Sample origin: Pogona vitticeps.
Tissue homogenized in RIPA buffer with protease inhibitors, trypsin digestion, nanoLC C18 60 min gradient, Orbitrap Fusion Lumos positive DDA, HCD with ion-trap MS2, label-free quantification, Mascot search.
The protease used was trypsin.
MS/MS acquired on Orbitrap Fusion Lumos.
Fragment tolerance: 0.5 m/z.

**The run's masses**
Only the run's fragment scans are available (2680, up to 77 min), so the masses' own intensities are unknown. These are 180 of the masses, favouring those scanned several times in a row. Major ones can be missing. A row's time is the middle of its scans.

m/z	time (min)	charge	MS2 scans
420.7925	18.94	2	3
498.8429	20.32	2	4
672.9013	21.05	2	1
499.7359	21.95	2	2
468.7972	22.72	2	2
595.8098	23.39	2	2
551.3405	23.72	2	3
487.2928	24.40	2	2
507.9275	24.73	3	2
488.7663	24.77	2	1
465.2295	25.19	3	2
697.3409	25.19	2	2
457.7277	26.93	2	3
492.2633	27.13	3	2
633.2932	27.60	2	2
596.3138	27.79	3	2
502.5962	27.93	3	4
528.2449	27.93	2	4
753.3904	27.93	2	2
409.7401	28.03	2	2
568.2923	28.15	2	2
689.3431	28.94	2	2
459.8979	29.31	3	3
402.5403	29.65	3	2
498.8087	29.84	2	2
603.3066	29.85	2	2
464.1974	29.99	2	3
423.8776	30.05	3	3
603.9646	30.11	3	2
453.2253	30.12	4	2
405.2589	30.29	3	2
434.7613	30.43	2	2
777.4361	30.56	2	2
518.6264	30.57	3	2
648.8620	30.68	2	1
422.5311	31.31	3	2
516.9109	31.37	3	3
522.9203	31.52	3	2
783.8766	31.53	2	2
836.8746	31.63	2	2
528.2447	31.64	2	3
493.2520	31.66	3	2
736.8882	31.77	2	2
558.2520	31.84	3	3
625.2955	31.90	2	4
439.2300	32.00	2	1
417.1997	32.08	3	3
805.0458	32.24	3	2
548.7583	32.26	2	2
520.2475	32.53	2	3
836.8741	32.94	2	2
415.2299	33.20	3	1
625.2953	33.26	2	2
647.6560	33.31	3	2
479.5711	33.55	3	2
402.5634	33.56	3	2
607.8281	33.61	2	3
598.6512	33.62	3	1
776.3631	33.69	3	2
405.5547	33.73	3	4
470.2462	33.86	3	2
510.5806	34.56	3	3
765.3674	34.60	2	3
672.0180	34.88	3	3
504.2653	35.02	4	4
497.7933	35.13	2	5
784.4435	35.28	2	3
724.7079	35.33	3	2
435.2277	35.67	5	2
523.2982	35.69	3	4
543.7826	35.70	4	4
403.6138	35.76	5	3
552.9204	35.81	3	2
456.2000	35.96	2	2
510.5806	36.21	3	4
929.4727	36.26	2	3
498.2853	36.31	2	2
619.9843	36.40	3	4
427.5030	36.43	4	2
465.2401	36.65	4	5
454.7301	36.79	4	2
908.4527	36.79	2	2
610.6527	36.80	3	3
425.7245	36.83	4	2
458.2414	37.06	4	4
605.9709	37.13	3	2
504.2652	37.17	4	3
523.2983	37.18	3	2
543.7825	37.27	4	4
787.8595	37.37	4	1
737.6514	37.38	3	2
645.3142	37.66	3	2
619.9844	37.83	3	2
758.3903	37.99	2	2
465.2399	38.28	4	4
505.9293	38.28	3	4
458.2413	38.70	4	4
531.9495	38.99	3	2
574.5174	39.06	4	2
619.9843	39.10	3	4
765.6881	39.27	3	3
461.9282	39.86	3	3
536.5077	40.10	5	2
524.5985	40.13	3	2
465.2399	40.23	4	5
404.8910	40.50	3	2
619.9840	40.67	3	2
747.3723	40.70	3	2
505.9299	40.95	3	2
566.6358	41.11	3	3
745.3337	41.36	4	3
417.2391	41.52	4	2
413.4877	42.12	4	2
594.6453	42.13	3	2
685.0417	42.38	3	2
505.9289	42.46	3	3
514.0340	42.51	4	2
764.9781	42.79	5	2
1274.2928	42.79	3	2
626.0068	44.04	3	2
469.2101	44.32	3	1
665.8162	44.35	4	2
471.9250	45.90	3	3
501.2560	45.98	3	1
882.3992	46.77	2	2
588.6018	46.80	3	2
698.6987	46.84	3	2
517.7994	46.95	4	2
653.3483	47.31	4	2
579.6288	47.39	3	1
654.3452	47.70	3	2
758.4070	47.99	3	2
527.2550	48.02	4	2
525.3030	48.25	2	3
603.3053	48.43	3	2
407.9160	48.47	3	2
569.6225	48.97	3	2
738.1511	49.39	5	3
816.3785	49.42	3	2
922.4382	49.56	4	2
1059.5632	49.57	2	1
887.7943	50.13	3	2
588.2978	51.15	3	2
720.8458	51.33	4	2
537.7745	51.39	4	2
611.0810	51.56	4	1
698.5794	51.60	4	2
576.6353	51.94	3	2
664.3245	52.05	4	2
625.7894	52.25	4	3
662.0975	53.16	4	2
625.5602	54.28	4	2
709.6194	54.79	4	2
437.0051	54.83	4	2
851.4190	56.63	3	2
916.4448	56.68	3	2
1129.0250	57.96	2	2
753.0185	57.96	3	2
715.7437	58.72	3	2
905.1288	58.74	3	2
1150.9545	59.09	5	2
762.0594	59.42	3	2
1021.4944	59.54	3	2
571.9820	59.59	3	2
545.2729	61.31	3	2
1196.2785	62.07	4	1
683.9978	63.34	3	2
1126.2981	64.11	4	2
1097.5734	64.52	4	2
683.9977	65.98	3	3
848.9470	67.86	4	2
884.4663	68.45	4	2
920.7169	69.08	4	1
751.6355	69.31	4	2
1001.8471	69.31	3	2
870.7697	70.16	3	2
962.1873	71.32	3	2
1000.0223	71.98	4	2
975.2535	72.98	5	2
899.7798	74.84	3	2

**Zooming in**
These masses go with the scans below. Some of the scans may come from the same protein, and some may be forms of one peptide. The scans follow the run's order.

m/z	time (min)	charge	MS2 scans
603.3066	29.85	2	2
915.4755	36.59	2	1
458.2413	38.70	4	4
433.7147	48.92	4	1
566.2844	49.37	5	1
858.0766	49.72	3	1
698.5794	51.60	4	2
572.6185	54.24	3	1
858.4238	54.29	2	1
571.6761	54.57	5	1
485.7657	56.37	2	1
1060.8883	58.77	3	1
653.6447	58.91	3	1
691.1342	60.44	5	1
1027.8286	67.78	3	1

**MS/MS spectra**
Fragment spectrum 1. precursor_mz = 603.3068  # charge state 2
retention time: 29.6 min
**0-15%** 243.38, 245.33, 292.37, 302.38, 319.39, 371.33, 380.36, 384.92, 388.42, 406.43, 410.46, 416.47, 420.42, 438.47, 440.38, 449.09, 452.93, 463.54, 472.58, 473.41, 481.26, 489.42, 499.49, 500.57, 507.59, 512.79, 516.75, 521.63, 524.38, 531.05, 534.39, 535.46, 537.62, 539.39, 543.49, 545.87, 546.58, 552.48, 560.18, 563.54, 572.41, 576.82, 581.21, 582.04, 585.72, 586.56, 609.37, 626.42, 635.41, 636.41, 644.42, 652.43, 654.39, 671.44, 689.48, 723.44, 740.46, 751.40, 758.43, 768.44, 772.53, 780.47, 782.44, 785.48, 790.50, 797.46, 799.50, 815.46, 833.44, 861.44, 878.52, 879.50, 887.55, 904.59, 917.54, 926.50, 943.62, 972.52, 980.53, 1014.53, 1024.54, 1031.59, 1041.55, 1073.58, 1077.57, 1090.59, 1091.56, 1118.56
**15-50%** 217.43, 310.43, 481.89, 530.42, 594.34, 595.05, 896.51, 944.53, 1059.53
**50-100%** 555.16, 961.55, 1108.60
Best candidate: PFGNTHNKYK [confident]
Assigned peaks: 245.33 b2 | 302.38 b3 | 310.43 y2 | 438.47 y3 | 481.26 y8++ | 530.42 b9++ | 535.46 y4-NH3 | 552.48 y4 | 555.16 y9++ | 594.34 precursor-H2O++ | 626.42 a6 | 636.41 b6-H2O | 654.39 b6 | 671.44 y5-H2O | 689.48 y5 | 751.40 b7-NH3 | 768.44 b7 | 790.50 y6 | 879.50 b8-NH3 | 887.55 y7-NH3 | 896.51 b8 | 904.59 y7 | 943.62 y8-H2O | 944.53 y8-NH3 | 961.55 y8 | 1031.59 a9 | 1041.55 b9-H2O | 1059.53 b9 | 1090.59 y9-H2O | 1091.56 y9-NH3 | 1108.60 y9

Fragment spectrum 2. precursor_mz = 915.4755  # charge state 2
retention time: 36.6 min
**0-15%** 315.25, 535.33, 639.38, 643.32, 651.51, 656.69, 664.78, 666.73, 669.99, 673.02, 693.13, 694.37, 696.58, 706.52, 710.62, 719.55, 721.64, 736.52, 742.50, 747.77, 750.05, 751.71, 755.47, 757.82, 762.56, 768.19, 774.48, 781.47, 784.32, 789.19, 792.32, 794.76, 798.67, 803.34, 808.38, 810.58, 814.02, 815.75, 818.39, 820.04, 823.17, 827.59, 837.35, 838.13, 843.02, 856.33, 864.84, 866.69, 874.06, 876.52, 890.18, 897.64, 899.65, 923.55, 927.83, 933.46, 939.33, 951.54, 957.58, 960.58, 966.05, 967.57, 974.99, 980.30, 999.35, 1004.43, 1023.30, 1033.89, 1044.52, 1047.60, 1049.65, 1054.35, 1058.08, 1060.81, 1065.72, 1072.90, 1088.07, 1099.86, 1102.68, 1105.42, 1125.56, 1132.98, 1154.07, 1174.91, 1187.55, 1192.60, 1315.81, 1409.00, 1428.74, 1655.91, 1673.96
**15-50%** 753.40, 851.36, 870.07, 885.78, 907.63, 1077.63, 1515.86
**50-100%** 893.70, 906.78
Best candidate: TGRSIKGYTLPPHC[+57.0215]SR [confident]
Assigned peaks: 315.25 b3 | 639.38 y5-NH3 | 736.52 y6-NH3 | 753.40 y6 | 866.69 y7 | 906.78 precursor-H2O++ | 967.57 y8 | 1049.65 a10 | 1077.63 b10 | 1174.91 b11 | 1187.55 y10 | 1315.81 y11 | 1409.00 b13 | 1428.74 y12 | 1515.86 y13 | 1655.91 b15

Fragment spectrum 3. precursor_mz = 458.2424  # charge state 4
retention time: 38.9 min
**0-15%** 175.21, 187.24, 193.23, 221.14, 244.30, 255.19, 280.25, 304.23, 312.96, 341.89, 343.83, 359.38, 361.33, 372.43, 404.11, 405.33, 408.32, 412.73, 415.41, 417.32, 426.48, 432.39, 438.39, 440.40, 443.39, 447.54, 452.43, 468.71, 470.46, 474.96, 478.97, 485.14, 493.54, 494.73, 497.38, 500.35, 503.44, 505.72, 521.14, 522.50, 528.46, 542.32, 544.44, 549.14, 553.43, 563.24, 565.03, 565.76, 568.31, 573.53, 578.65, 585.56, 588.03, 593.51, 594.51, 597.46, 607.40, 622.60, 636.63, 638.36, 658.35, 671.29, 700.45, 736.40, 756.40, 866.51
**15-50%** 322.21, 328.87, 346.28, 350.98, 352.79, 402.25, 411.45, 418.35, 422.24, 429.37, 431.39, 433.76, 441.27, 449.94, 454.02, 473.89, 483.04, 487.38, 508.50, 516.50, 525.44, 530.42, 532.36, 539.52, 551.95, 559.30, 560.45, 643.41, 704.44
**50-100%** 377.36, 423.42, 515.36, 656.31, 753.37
Best candidate: TGRSIKGYTLPPHC[+57.0215]SR [confident]
Assigned peaks: 175.21 y1 | 377.36 y6++ | 402.25 b4 | 422.24 y3 | 423.42 b8-H2O++ | 483.04 b9++ | 487.38 a5 | 515.36 b5 | 516.50 b5 M+1 | 539.52 b10++ | 559.30 y4 | 560.45 y4 M+1 | 588.03 b11++ | 636.63 b12++ | 638.36 y5-H2O | 643.41 b6 | 656.31 y5 | 658.35 y11++ | 700.45 b7 | 736.40 y6-NH3 | 753.37 y6 | 866.51 y7

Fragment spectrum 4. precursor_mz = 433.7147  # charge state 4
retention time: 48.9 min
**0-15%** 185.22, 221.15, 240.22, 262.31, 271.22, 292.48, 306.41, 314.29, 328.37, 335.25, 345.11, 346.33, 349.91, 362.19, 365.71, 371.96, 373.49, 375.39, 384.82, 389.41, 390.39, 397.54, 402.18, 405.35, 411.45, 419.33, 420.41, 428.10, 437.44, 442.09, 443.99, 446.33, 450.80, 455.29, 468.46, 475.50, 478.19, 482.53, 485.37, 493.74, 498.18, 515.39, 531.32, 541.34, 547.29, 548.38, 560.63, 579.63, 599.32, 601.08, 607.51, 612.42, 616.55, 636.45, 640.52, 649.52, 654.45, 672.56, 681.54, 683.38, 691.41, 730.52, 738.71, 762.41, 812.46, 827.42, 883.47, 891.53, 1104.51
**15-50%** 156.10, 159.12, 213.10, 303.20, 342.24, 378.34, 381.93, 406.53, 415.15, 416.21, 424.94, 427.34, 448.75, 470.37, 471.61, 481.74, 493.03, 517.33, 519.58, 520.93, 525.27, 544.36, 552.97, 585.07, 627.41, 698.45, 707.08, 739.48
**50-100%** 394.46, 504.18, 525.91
Best candidate: SAPDEKAAAEAM[+15.9949]KIFH [confident]
Assigned peaks: 156.10 y1 | 159.12 b2 | 303.20 y2 | 346.33 y5++ | 381.93 y6++ | 416.21 y3 | 481.74 y8++ | 517.33 y9++ | 525.27 y14+++ | 544.36 y4 | 552.97 y10++ | 672.56 y12-H2O++ | 681.54 y12++ | 691.41 y5 | 762.41 y6 | 891.53 y7 | 1104.51 y10

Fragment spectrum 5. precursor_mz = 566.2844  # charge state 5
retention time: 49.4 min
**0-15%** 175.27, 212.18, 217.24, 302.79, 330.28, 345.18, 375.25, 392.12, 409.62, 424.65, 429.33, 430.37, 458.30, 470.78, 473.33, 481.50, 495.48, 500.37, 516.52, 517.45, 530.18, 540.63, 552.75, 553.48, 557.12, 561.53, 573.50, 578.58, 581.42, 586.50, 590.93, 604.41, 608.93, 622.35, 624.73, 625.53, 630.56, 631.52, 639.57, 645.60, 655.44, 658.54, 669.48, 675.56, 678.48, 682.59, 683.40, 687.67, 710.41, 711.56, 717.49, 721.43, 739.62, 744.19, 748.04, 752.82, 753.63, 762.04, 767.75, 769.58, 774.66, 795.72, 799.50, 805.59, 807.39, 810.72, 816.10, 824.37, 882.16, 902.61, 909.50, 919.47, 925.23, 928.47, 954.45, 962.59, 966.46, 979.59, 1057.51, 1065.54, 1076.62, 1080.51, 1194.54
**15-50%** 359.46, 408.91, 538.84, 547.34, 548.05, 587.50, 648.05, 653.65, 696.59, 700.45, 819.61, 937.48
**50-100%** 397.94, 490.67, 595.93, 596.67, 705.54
Best candidate: TDLNHENLKGGDDLDPNYVLSSRVR [confident]
Assigned peaks: 330.28 b3 | 359.46 y6++ | 408.91 y7++ | 490.67 y8++ | 517.45 y4 | 547.34 y9++ | 581.42 b5 or b11-H2O++ | 595.93 y10++ | 604.41 y5 | 648.05 b12++ | 653.65 y11++ | 696.59 b13-H2O++ | 700.45 y6-NH3 | 705.54 b13++ | 710.41 b6 | 717.49 y6 | 762.04 b14++ | 810.72 b15-H2O++ or b15-NH3++ | 819.61 b15++ | 824.37 b7 | 919.47 b8-H2O | 937.48 b8 | 979.59 y8 | 1065.54 b9

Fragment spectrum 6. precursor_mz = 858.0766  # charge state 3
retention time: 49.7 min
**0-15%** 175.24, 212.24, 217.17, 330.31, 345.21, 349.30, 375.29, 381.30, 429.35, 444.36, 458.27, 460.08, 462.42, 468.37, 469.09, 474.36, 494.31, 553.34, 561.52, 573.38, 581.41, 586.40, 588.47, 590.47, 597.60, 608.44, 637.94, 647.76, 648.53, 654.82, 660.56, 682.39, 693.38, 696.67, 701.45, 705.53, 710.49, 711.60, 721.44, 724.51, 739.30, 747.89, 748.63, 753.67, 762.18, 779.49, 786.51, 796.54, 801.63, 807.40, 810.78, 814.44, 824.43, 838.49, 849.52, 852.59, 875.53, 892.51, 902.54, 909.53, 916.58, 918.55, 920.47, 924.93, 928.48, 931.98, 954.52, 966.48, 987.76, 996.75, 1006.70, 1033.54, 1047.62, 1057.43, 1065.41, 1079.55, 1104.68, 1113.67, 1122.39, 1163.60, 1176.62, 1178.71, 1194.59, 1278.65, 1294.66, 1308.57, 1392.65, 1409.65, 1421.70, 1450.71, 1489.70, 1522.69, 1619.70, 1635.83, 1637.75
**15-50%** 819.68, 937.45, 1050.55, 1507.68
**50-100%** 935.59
Against scan 5, this peptide measures about 255.18 Da lighter. Recurring here: that scan's b7, b8, b13++, b14++ and b15++. Shifted by that mass, divided by the ion's charge: scan 5's y5 to 349.30 (y3 here), y6 to 462.42 (y4 here), y8 to 724.51 (y6 here), y10++ to 468.37 (y8++ here).
Best candidate: TDLNHENLKGGDDLDPNYVLSSR [confident]
Assigned peaks: 217.17 b2 | 349.30 y3 | 462.42 y4 | 468.37 y8++ | 561.52 y5 | 581.41 b5 | 590.47 b11++ | 682.39 a6 | 705.53 b13++ | 710.49 b6 or y19+++ | 724.51 y6 | 762.18 b14++ | 807.40 b7-NH3 | 819.68 b15++ | 824.43 b7 | 838.49 y7 | 909.53 a8 | 918.55 y8-NH3 | 920.47 b8-NH3 | 924.93 b17++ | 931.98 y17++ | 935.59 y8 | 937.45 b8 | 996.75 y18++ | 1050.55 y9 | 1065.41 y19++ or b9 | 1163.60 y10 | 1178.71 y21++ | 1278.65 y11 | 1392.65 b13-NH3 | 1409.65 b13 | 1450.71 y13 | 1507.68 y14 | 1522.69 b14 | 1635.83 y15 | 1637.75 b15

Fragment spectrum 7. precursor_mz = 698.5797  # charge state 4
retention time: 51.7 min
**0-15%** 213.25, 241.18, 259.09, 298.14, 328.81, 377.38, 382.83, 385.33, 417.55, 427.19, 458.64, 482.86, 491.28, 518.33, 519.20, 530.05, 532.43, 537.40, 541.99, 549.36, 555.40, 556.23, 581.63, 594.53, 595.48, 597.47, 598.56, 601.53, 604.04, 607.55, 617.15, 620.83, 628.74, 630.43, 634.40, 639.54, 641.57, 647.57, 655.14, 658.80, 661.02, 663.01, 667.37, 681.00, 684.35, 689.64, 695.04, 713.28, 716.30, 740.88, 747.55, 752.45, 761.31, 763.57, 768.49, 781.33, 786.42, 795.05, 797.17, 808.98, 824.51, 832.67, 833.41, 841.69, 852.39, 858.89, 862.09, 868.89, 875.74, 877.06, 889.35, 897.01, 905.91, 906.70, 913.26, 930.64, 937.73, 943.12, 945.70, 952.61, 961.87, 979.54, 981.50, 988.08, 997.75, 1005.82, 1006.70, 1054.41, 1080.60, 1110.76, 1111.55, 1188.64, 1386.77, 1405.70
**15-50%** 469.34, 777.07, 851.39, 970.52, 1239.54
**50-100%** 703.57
Best candidate: YKMNFPAEEEFPDLTKHNNHMAK [confident]
Assigned peaks: 469.34 y12+++ or y4-NH3 | 597.47 y10++ | 655.14 y11++ | 684.35 b5 | 703.57 y12++ | 777.07 y13++ | 781.33 b6 | 832.67 y14-H2O++ | 841.69 y14++ | 851.39 y7 | 897.01 y15-H2O++ | 905.91 y15++ | 970.52 y16++ | 979.54 y8 | 981.50 b8 | 1054.41 y18++ | 1080.60 y9 | 1239.54 b10 | 1405.70 y12

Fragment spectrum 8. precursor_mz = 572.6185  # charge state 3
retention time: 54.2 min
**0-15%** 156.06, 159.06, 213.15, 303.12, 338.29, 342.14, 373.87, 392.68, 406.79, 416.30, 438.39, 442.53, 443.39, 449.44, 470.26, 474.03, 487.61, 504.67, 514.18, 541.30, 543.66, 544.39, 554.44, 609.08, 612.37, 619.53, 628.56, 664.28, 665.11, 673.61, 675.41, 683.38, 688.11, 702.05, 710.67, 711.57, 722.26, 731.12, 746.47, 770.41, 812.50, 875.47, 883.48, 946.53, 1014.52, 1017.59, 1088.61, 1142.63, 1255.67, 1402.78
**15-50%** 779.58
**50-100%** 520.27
Against scan 4, the neutral mass is about 16.00 Da lighter. Shared peaks include that scan's b2, y1, y2, y3 and y4. Moved by the same mass, divided by the ion's charge: scan 4's y5 to 675.41, y6 to 746.47, y6++ to 373.87, y7 to 875.47, y10 to 1088.61.
Best candidate: SAPDEKAAAEAMKIFH [confident]
Assigned peaks: 156.06 y1 | 159.06 b2 | 303.12 y2 | 373.87 y6++ | 416.30 y3 | 520.27 y14+++ | 543.66 y15+++ | 544.39 y4 | 609.08 y11++ | 673.61 y12++ | 675.41 y5 | 731.12 y13++ | 746.47 y6 | 770.41 b8 | 779.58 y14++ | 875.47 y7 | 946.53 y8 | 1017.59 y9 | 1088.61 y10

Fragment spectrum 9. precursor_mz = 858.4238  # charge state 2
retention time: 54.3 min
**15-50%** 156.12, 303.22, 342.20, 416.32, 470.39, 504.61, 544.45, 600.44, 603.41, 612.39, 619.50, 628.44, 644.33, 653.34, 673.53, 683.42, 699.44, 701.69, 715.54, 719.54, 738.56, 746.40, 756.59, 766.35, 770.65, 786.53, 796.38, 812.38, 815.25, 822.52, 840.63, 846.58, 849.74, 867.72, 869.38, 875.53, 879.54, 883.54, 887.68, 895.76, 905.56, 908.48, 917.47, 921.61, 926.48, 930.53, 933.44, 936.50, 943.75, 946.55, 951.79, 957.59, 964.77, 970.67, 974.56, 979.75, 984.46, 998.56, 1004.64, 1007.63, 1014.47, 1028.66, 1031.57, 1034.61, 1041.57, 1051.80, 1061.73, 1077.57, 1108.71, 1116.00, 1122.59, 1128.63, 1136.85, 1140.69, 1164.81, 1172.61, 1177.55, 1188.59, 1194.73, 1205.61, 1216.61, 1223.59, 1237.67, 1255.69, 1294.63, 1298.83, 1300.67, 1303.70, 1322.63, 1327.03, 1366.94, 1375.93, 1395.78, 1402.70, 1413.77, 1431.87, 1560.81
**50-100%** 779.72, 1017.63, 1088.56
Same neutral mass as scan 8, at another charge and at about the same time. The peaks in common include that scan's y4, y6, y7, y8, y9, y10, y12++ and y14++.
Best candidate: SAPDEKAAAEAMKIFH [confident]
Assigned peaks: 156.12 y1 | 303.22 y2 | 416.32 y3 | 544.45 y4 | 628.44 b6 | 673.53 y12++ | 699.44 b7 | 746.40 y6 | 779.72 y14++ | 849.74 precursor-H2O++ | 875.53 y7 | 946.55 y8 | 1017.63 y9 | 1041.57 b11 | 1088.56 y10 | 1172.61 b12 | 1216.61 y11 | 1300.67 b13 | 1395.78 b14-H2O | 1413.77 b14 | 1560.81 b15

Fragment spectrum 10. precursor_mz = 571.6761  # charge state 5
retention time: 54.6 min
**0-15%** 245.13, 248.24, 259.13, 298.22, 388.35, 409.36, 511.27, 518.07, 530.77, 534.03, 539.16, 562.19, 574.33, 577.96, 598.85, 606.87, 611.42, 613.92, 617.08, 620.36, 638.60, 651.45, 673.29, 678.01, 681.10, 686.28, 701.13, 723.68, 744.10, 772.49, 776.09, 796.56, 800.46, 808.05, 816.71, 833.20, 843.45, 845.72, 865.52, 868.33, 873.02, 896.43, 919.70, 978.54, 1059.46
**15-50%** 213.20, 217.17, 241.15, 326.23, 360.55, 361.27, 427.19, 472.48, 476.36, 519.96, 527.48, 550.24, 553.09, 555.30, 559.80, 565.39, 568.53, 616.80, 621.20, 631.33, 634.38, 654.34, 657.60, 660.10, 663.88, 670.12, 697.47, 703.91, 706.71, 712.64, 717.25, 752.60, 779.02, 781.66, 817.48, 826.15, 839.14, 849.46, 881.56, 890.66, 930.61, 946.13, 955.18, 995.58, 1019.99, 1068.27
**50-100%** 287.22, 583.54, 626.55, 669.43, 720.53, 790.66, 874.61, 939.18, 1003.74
Compared with scan 1, this peptide measures about 1648.75 Da heavier. The peaks in common include scan 1's b2, b6 and b8.
Best candidate: PFGNTHNKYKMNFPAEEEFPDLTK [confident]
Assigned peaks: 217.17 a2 | 245.13 b2 | 248.24 y2 | 287.22 y5++ | 361.27 y3 | 476.36 y4 | 527.48 b13+++ | 583.54 b15+++ | 626.55 b16+++ | 654.34 b6 | 660.10 b11++ | 669.43 b17+++ | 717.25 b12++ | 720.53 y6 | 790.66 b13++ | 839.14 b14++ | 849.46 y7 | 874.61 b15++ | 896.43 b8 | 939.18 b16++ | 978.54 y8 | 1003.74 b17++ | 1068.27 b18++

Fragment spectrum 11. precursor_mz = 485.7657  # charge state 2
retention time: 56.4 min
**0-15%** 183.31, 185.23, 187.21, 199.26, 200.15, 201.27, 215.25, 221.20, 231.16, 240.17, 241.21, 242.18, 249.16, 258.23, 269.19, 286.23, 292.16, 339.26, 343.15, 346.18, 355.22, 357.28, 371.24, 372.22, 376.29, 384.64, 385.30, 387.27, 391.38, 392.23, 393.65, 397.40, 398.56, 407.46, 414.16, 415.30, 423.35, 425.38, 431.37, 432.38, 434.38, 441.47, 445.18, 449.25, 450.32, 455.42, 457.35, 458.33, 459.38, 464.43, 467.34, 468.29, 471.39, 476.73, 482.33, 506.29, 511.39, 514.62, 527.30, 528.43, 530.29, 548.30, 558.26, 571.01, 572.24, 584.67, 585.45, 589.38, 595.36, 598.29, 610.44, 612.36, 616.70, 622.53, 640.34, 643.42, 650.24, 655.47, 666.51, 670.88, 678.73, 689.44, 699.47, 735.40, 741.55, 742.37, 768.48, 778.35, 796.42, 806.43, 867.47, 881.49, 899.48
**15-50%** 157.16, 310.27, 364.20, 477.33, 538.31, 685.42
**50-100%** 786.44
Best candidate: ALTFDIYK [confident]
Assigned peaks: 157.16 a2 | 185.23 b2 | 286.23 b3 | 292.16 y2-H2O | 310.27 y2 | 423.35 y3 | 441.47 y7-H2O++ | 476.73 precursor-H2O++ | 530.29 b5-H2O | 538.31 y4 | 643.42 b6-H2O | 685.42 y5 | 768.48 y6-H2O | 786.44 y6 | 796.42 a7 | 881.49 y7-H2O | 899.48 y7

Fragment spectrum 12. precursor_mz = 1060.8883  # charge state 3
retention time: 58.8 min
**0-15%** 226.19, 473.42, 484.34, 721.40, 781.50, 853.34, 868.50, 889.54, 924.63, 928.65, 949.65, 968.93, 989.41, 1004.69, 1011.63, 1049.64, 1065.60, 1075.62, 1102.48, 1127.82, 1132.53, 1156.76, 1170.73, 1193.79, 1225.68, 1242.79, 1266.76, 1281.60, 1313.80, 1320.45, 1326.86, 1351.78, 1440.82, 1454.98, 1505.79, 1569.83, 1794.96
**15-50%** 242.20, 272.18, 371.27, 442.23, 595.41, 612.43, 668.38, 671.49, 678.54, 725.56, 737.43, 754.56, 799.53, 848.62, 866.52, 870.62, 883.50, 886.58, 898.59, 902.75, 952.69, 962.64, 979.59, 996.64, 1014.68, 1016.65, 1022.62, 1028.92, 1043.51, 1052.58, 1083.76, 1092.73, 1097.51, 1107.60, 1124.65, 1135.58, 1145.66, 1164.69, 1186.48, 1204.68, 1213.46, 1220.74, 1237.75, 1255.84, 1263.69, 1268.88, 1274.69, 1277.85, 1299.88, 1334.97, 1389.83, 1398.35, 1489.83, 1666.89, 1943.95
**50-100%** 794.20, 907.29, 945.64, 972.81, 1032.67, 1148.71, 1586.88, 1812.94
Best candidate: EAALQNQQIQIMPEPTNEISPGIFQKKQ [confident]
Assigned peaks: 272.18 b3 | 473.42 y8++ | 678.54 y5 | 737.43 b7-H2O | 794.20 y14++ | 848.62 y7 | 866.52 b8-NH3 | 883.50 b8 | 907.29 y16++ | 945.64 y8 | 972.81 y17++ | 979.59 b9-NH3 | 996.64 b9 | 1014.68 y9-H2O | 1032.67 y9 | 1107.60 b10-NH3 | 1124.65 b10 | 1145.66 y10 | 1220.74 b11-NH3 | 1237.75 b11 | 1268.88 y22-H2O++ | 1274.69 y11 | 1277.85 y22++ | 1334.97 y23++ | 1351.78 b12-NH3 | 1389.83 b25++ or y24-H2O++ | 1489.83 y13 | 1586.88 y14 | 1812.94 y16 | 1943.95 y17

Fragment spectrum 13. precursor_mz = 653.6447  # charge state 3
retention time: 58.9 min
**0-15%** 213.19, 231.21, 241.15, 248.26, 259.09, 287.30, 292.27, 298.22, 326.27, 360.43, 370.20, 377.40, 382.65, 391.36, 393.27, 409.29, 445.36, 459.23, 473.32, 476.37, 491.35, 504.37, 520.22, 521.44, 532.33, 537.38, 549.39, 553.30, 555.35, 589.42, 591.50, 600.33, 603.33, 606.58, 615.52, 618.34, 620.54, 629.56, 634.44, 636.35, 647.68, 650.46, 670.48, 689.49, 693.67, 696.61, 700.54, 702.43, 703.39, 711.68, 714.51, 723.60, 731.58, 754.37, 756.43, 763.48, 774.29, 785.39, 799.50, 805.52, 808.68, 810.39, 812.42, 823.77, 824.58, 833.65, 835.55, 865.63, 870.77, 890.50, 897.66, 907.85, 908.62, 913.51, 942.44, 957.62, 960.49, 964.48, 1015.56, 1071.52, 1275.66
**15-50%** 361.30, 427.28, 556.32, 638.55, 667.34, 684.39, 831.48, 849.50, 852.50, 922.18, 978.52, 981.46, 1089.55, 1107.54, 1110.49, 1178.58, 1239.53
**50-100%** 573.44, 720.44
Against scan 7, the neutral mass is about 832.38 Da lighter. Shared peaks include scan 7's b5, b8 and b10. Shifted by that mass, divided by the ion's charge: scan 7's y9 to 248.26 (y2 here), y12 to 573.44 (y5 here), y12++ to 287.30 (y5++ here), y18++ to 638.55 (y11++ here).
Best candidate: YKMNFPAEEEFPDLTK [confident]
Assigned peaks: 231.21 y2-NH3 | 248.26 y2 | 287.30 y5++ | 292.27 b2 | 361.30 y3 | 391.36 b6++ | 476.37 y4 | 491.35 b8++ | 520.22 b4-NH3 | 537.38 b4 | 555.35 y5-H2O | 573.44 y5 | 620.54 b10++ | 638.55 y11++ | 667.34 b5-NH3 | 684.39 b5 | 702.43 y6-H2O | 720.44 y6 | 763.48 b6-H2O | 831.48 y7-H2O | 849.50 y7 | 852.50 b7 | 960.49 y8-H2O | 964.48 b8-NH3 | 978.52 y8 | 981.46 b8 | 1089.55 y9-H2O | 1107.54 y9 | 1110.49 b9 | 1178.58 y10 | 1239.53 b10 | 1275.66 y11

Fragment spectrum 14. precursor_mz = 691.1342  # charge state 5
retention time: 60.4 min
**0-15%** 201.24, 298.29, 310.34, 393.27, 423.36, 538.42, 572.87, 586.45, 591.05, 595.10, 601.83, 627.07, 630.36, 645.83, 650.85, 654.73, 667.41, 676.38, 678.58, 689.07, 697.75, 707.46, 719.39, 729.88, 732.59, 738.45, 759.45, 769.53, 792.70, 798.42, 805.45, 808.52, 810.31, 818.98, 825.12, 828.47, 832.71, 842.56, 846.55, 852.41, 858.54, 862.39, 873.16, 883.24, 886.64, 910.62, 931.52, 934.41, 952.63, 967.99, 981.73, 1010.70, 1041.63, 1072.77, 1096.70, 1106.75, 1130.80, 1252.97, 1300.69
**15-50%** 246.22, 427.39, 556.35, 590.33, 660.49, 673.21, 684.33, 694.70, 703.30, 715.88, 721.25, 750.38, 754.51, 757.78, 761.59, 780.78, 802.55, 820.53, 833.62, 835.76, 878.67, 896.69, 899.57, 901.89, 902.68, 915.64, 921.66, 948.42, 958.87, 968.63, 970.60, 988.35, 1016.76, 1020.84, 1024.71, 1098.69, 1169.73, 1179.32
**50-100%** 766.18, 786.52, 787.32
Compared with scan 11, the neutral mass is about 2481.12 Da heavier. Shared peaks include scan 11's y2, y3, y4, y6 and y7.
Best candidate: MNFPAEEEFPDLTKHNNHMAKALTFDIYK [confident]
Assigned peaks: 246.22 b2 | 310.34 y2 | 393.27 b3 | 423.36 y3 | 538.42 y4 | 667.41 y5-H2O | 754.51 y19+++ | 786.52 y6 | 833.62 y14++ | 835.76 y21+++ | 899.57 y7 | 948.42 b8 | 952.63 y8-H2O | 970.60 y8 | 1016.76 y17++ | 1098.69 y9 | 1130.80 y19++ | 1169.73 y10 | 1179.32 y20++ | 1252.97 y21++ | 1300.69 y11

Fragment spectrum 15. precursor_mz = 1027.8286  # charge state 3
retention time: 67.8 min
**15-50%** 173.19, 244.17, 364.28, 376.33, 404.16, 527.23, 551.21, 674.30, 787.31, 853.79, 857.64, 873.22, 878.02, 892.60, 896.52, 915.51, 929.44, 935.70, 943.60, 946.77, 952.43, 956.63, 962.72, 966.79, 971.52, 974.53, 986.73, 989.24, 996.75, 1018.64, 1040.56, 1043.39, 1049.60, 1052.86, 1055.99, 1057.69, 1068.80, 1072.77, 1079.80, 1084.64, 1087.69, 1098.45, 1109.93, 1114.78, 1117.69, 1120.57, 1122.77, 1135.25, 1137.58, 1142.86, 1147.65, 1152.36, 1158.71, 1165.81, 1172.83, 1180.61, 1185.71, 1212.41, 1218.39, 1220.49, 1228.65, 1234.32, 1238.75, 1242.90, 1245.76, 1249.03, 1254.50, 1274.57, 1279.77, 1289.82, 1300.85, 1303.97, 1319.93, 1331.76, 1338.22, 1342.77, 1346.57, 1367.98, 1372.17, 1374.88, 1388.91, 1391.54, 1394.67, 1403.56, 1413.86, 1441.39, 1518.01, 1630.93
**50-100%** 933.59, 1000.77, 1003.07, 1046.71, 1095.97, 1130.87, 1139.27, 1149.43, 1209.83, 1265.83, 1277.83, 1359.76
Best candidate: SLYYFIQQDTKGDYQRALLNLC[+57.0215]GGEE [confident]
Assigned peaks: 173.19 a2 | 364.28 b3 | 527.23 b4 | 551.21 y5 | 674.30 b5 | 787.31 b6 | 915.51 b7 | 962.72 y17++ | 1043.39 b8 | 1095.97 b18++ | 1158.71 b9 | 1209.83 b20++ | 1346.57 b22++ | 1359.76 y12 or y23++ | 1374.88 b23++ | 1394.67 b24-NH3++ or b24-H2O++ | 1403.56 b24++ | 1441.39 y24++

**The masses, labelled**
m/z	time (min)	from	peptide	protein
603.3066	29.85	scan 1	PFGNTHNKYK	CKM
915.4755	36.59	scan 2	TGRSIKGYTLPPHC[+57.0215]SR	CKM
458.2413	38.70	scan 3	TGRSIKGYTLPPHC[+57.0215]SR	CKM
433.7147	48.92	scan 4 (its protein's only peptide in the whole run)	SAPDEKAAAEAM[+15.9949]KIFH	glutathione transferase (A0A6J0U0U1) (rests on one peptide)
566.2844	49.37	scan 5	TDLNHENLKGGDDLDPNYVLSSRVR	CKM
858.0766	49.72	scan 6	TDLNHENLKGGDDLDPNYVLSSR	CKM
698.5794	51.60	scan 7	YKMNFPAEEEFPDLTKHNNHMAK	CKM
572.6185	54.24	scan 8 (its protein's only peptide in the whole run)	SAPDEKAAAEAMKIFH	glutathione transferase (A0A6J0U0U1) (rests on one peptide)
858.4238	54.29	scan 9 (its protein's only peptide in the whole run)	SAPDEKAAAEAMKIFH	glutathione transferase (A0A6J0U0U1) (rests on one peptide)
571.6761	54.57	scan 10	PFGNTHNKYKMNFPAEEEFPDLTK	CKM
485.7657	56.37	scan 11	ALTFDIYK	CKM
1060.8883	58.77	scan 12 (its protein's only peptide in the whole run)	EAALQNQQIQIMPEPTNEISPGIFQKKQ	SMYD1 (rests on one peptide)
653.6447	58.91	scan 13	YKMNFPAEEEFPDLTK	CKM
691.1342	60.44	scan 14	MNFPAEEEFPDLTKHNNHMAKALTFDIYK	CKM
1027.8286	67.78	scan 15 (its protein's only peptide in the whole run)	SLYYFIQQDTKGDYQRALLNLC[+57.0215]GGEE	ANXA2 (rests on one peptide)

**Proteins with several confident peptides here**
- Scans 1, 2, 3, 5, 6, 7, 10, 11, 13 and 14: 9 peptides of Creatine kinase M-type (CKM, A0A6J0T6F6). These scans cover residues 2-40 and 108-148 of its 381 residues.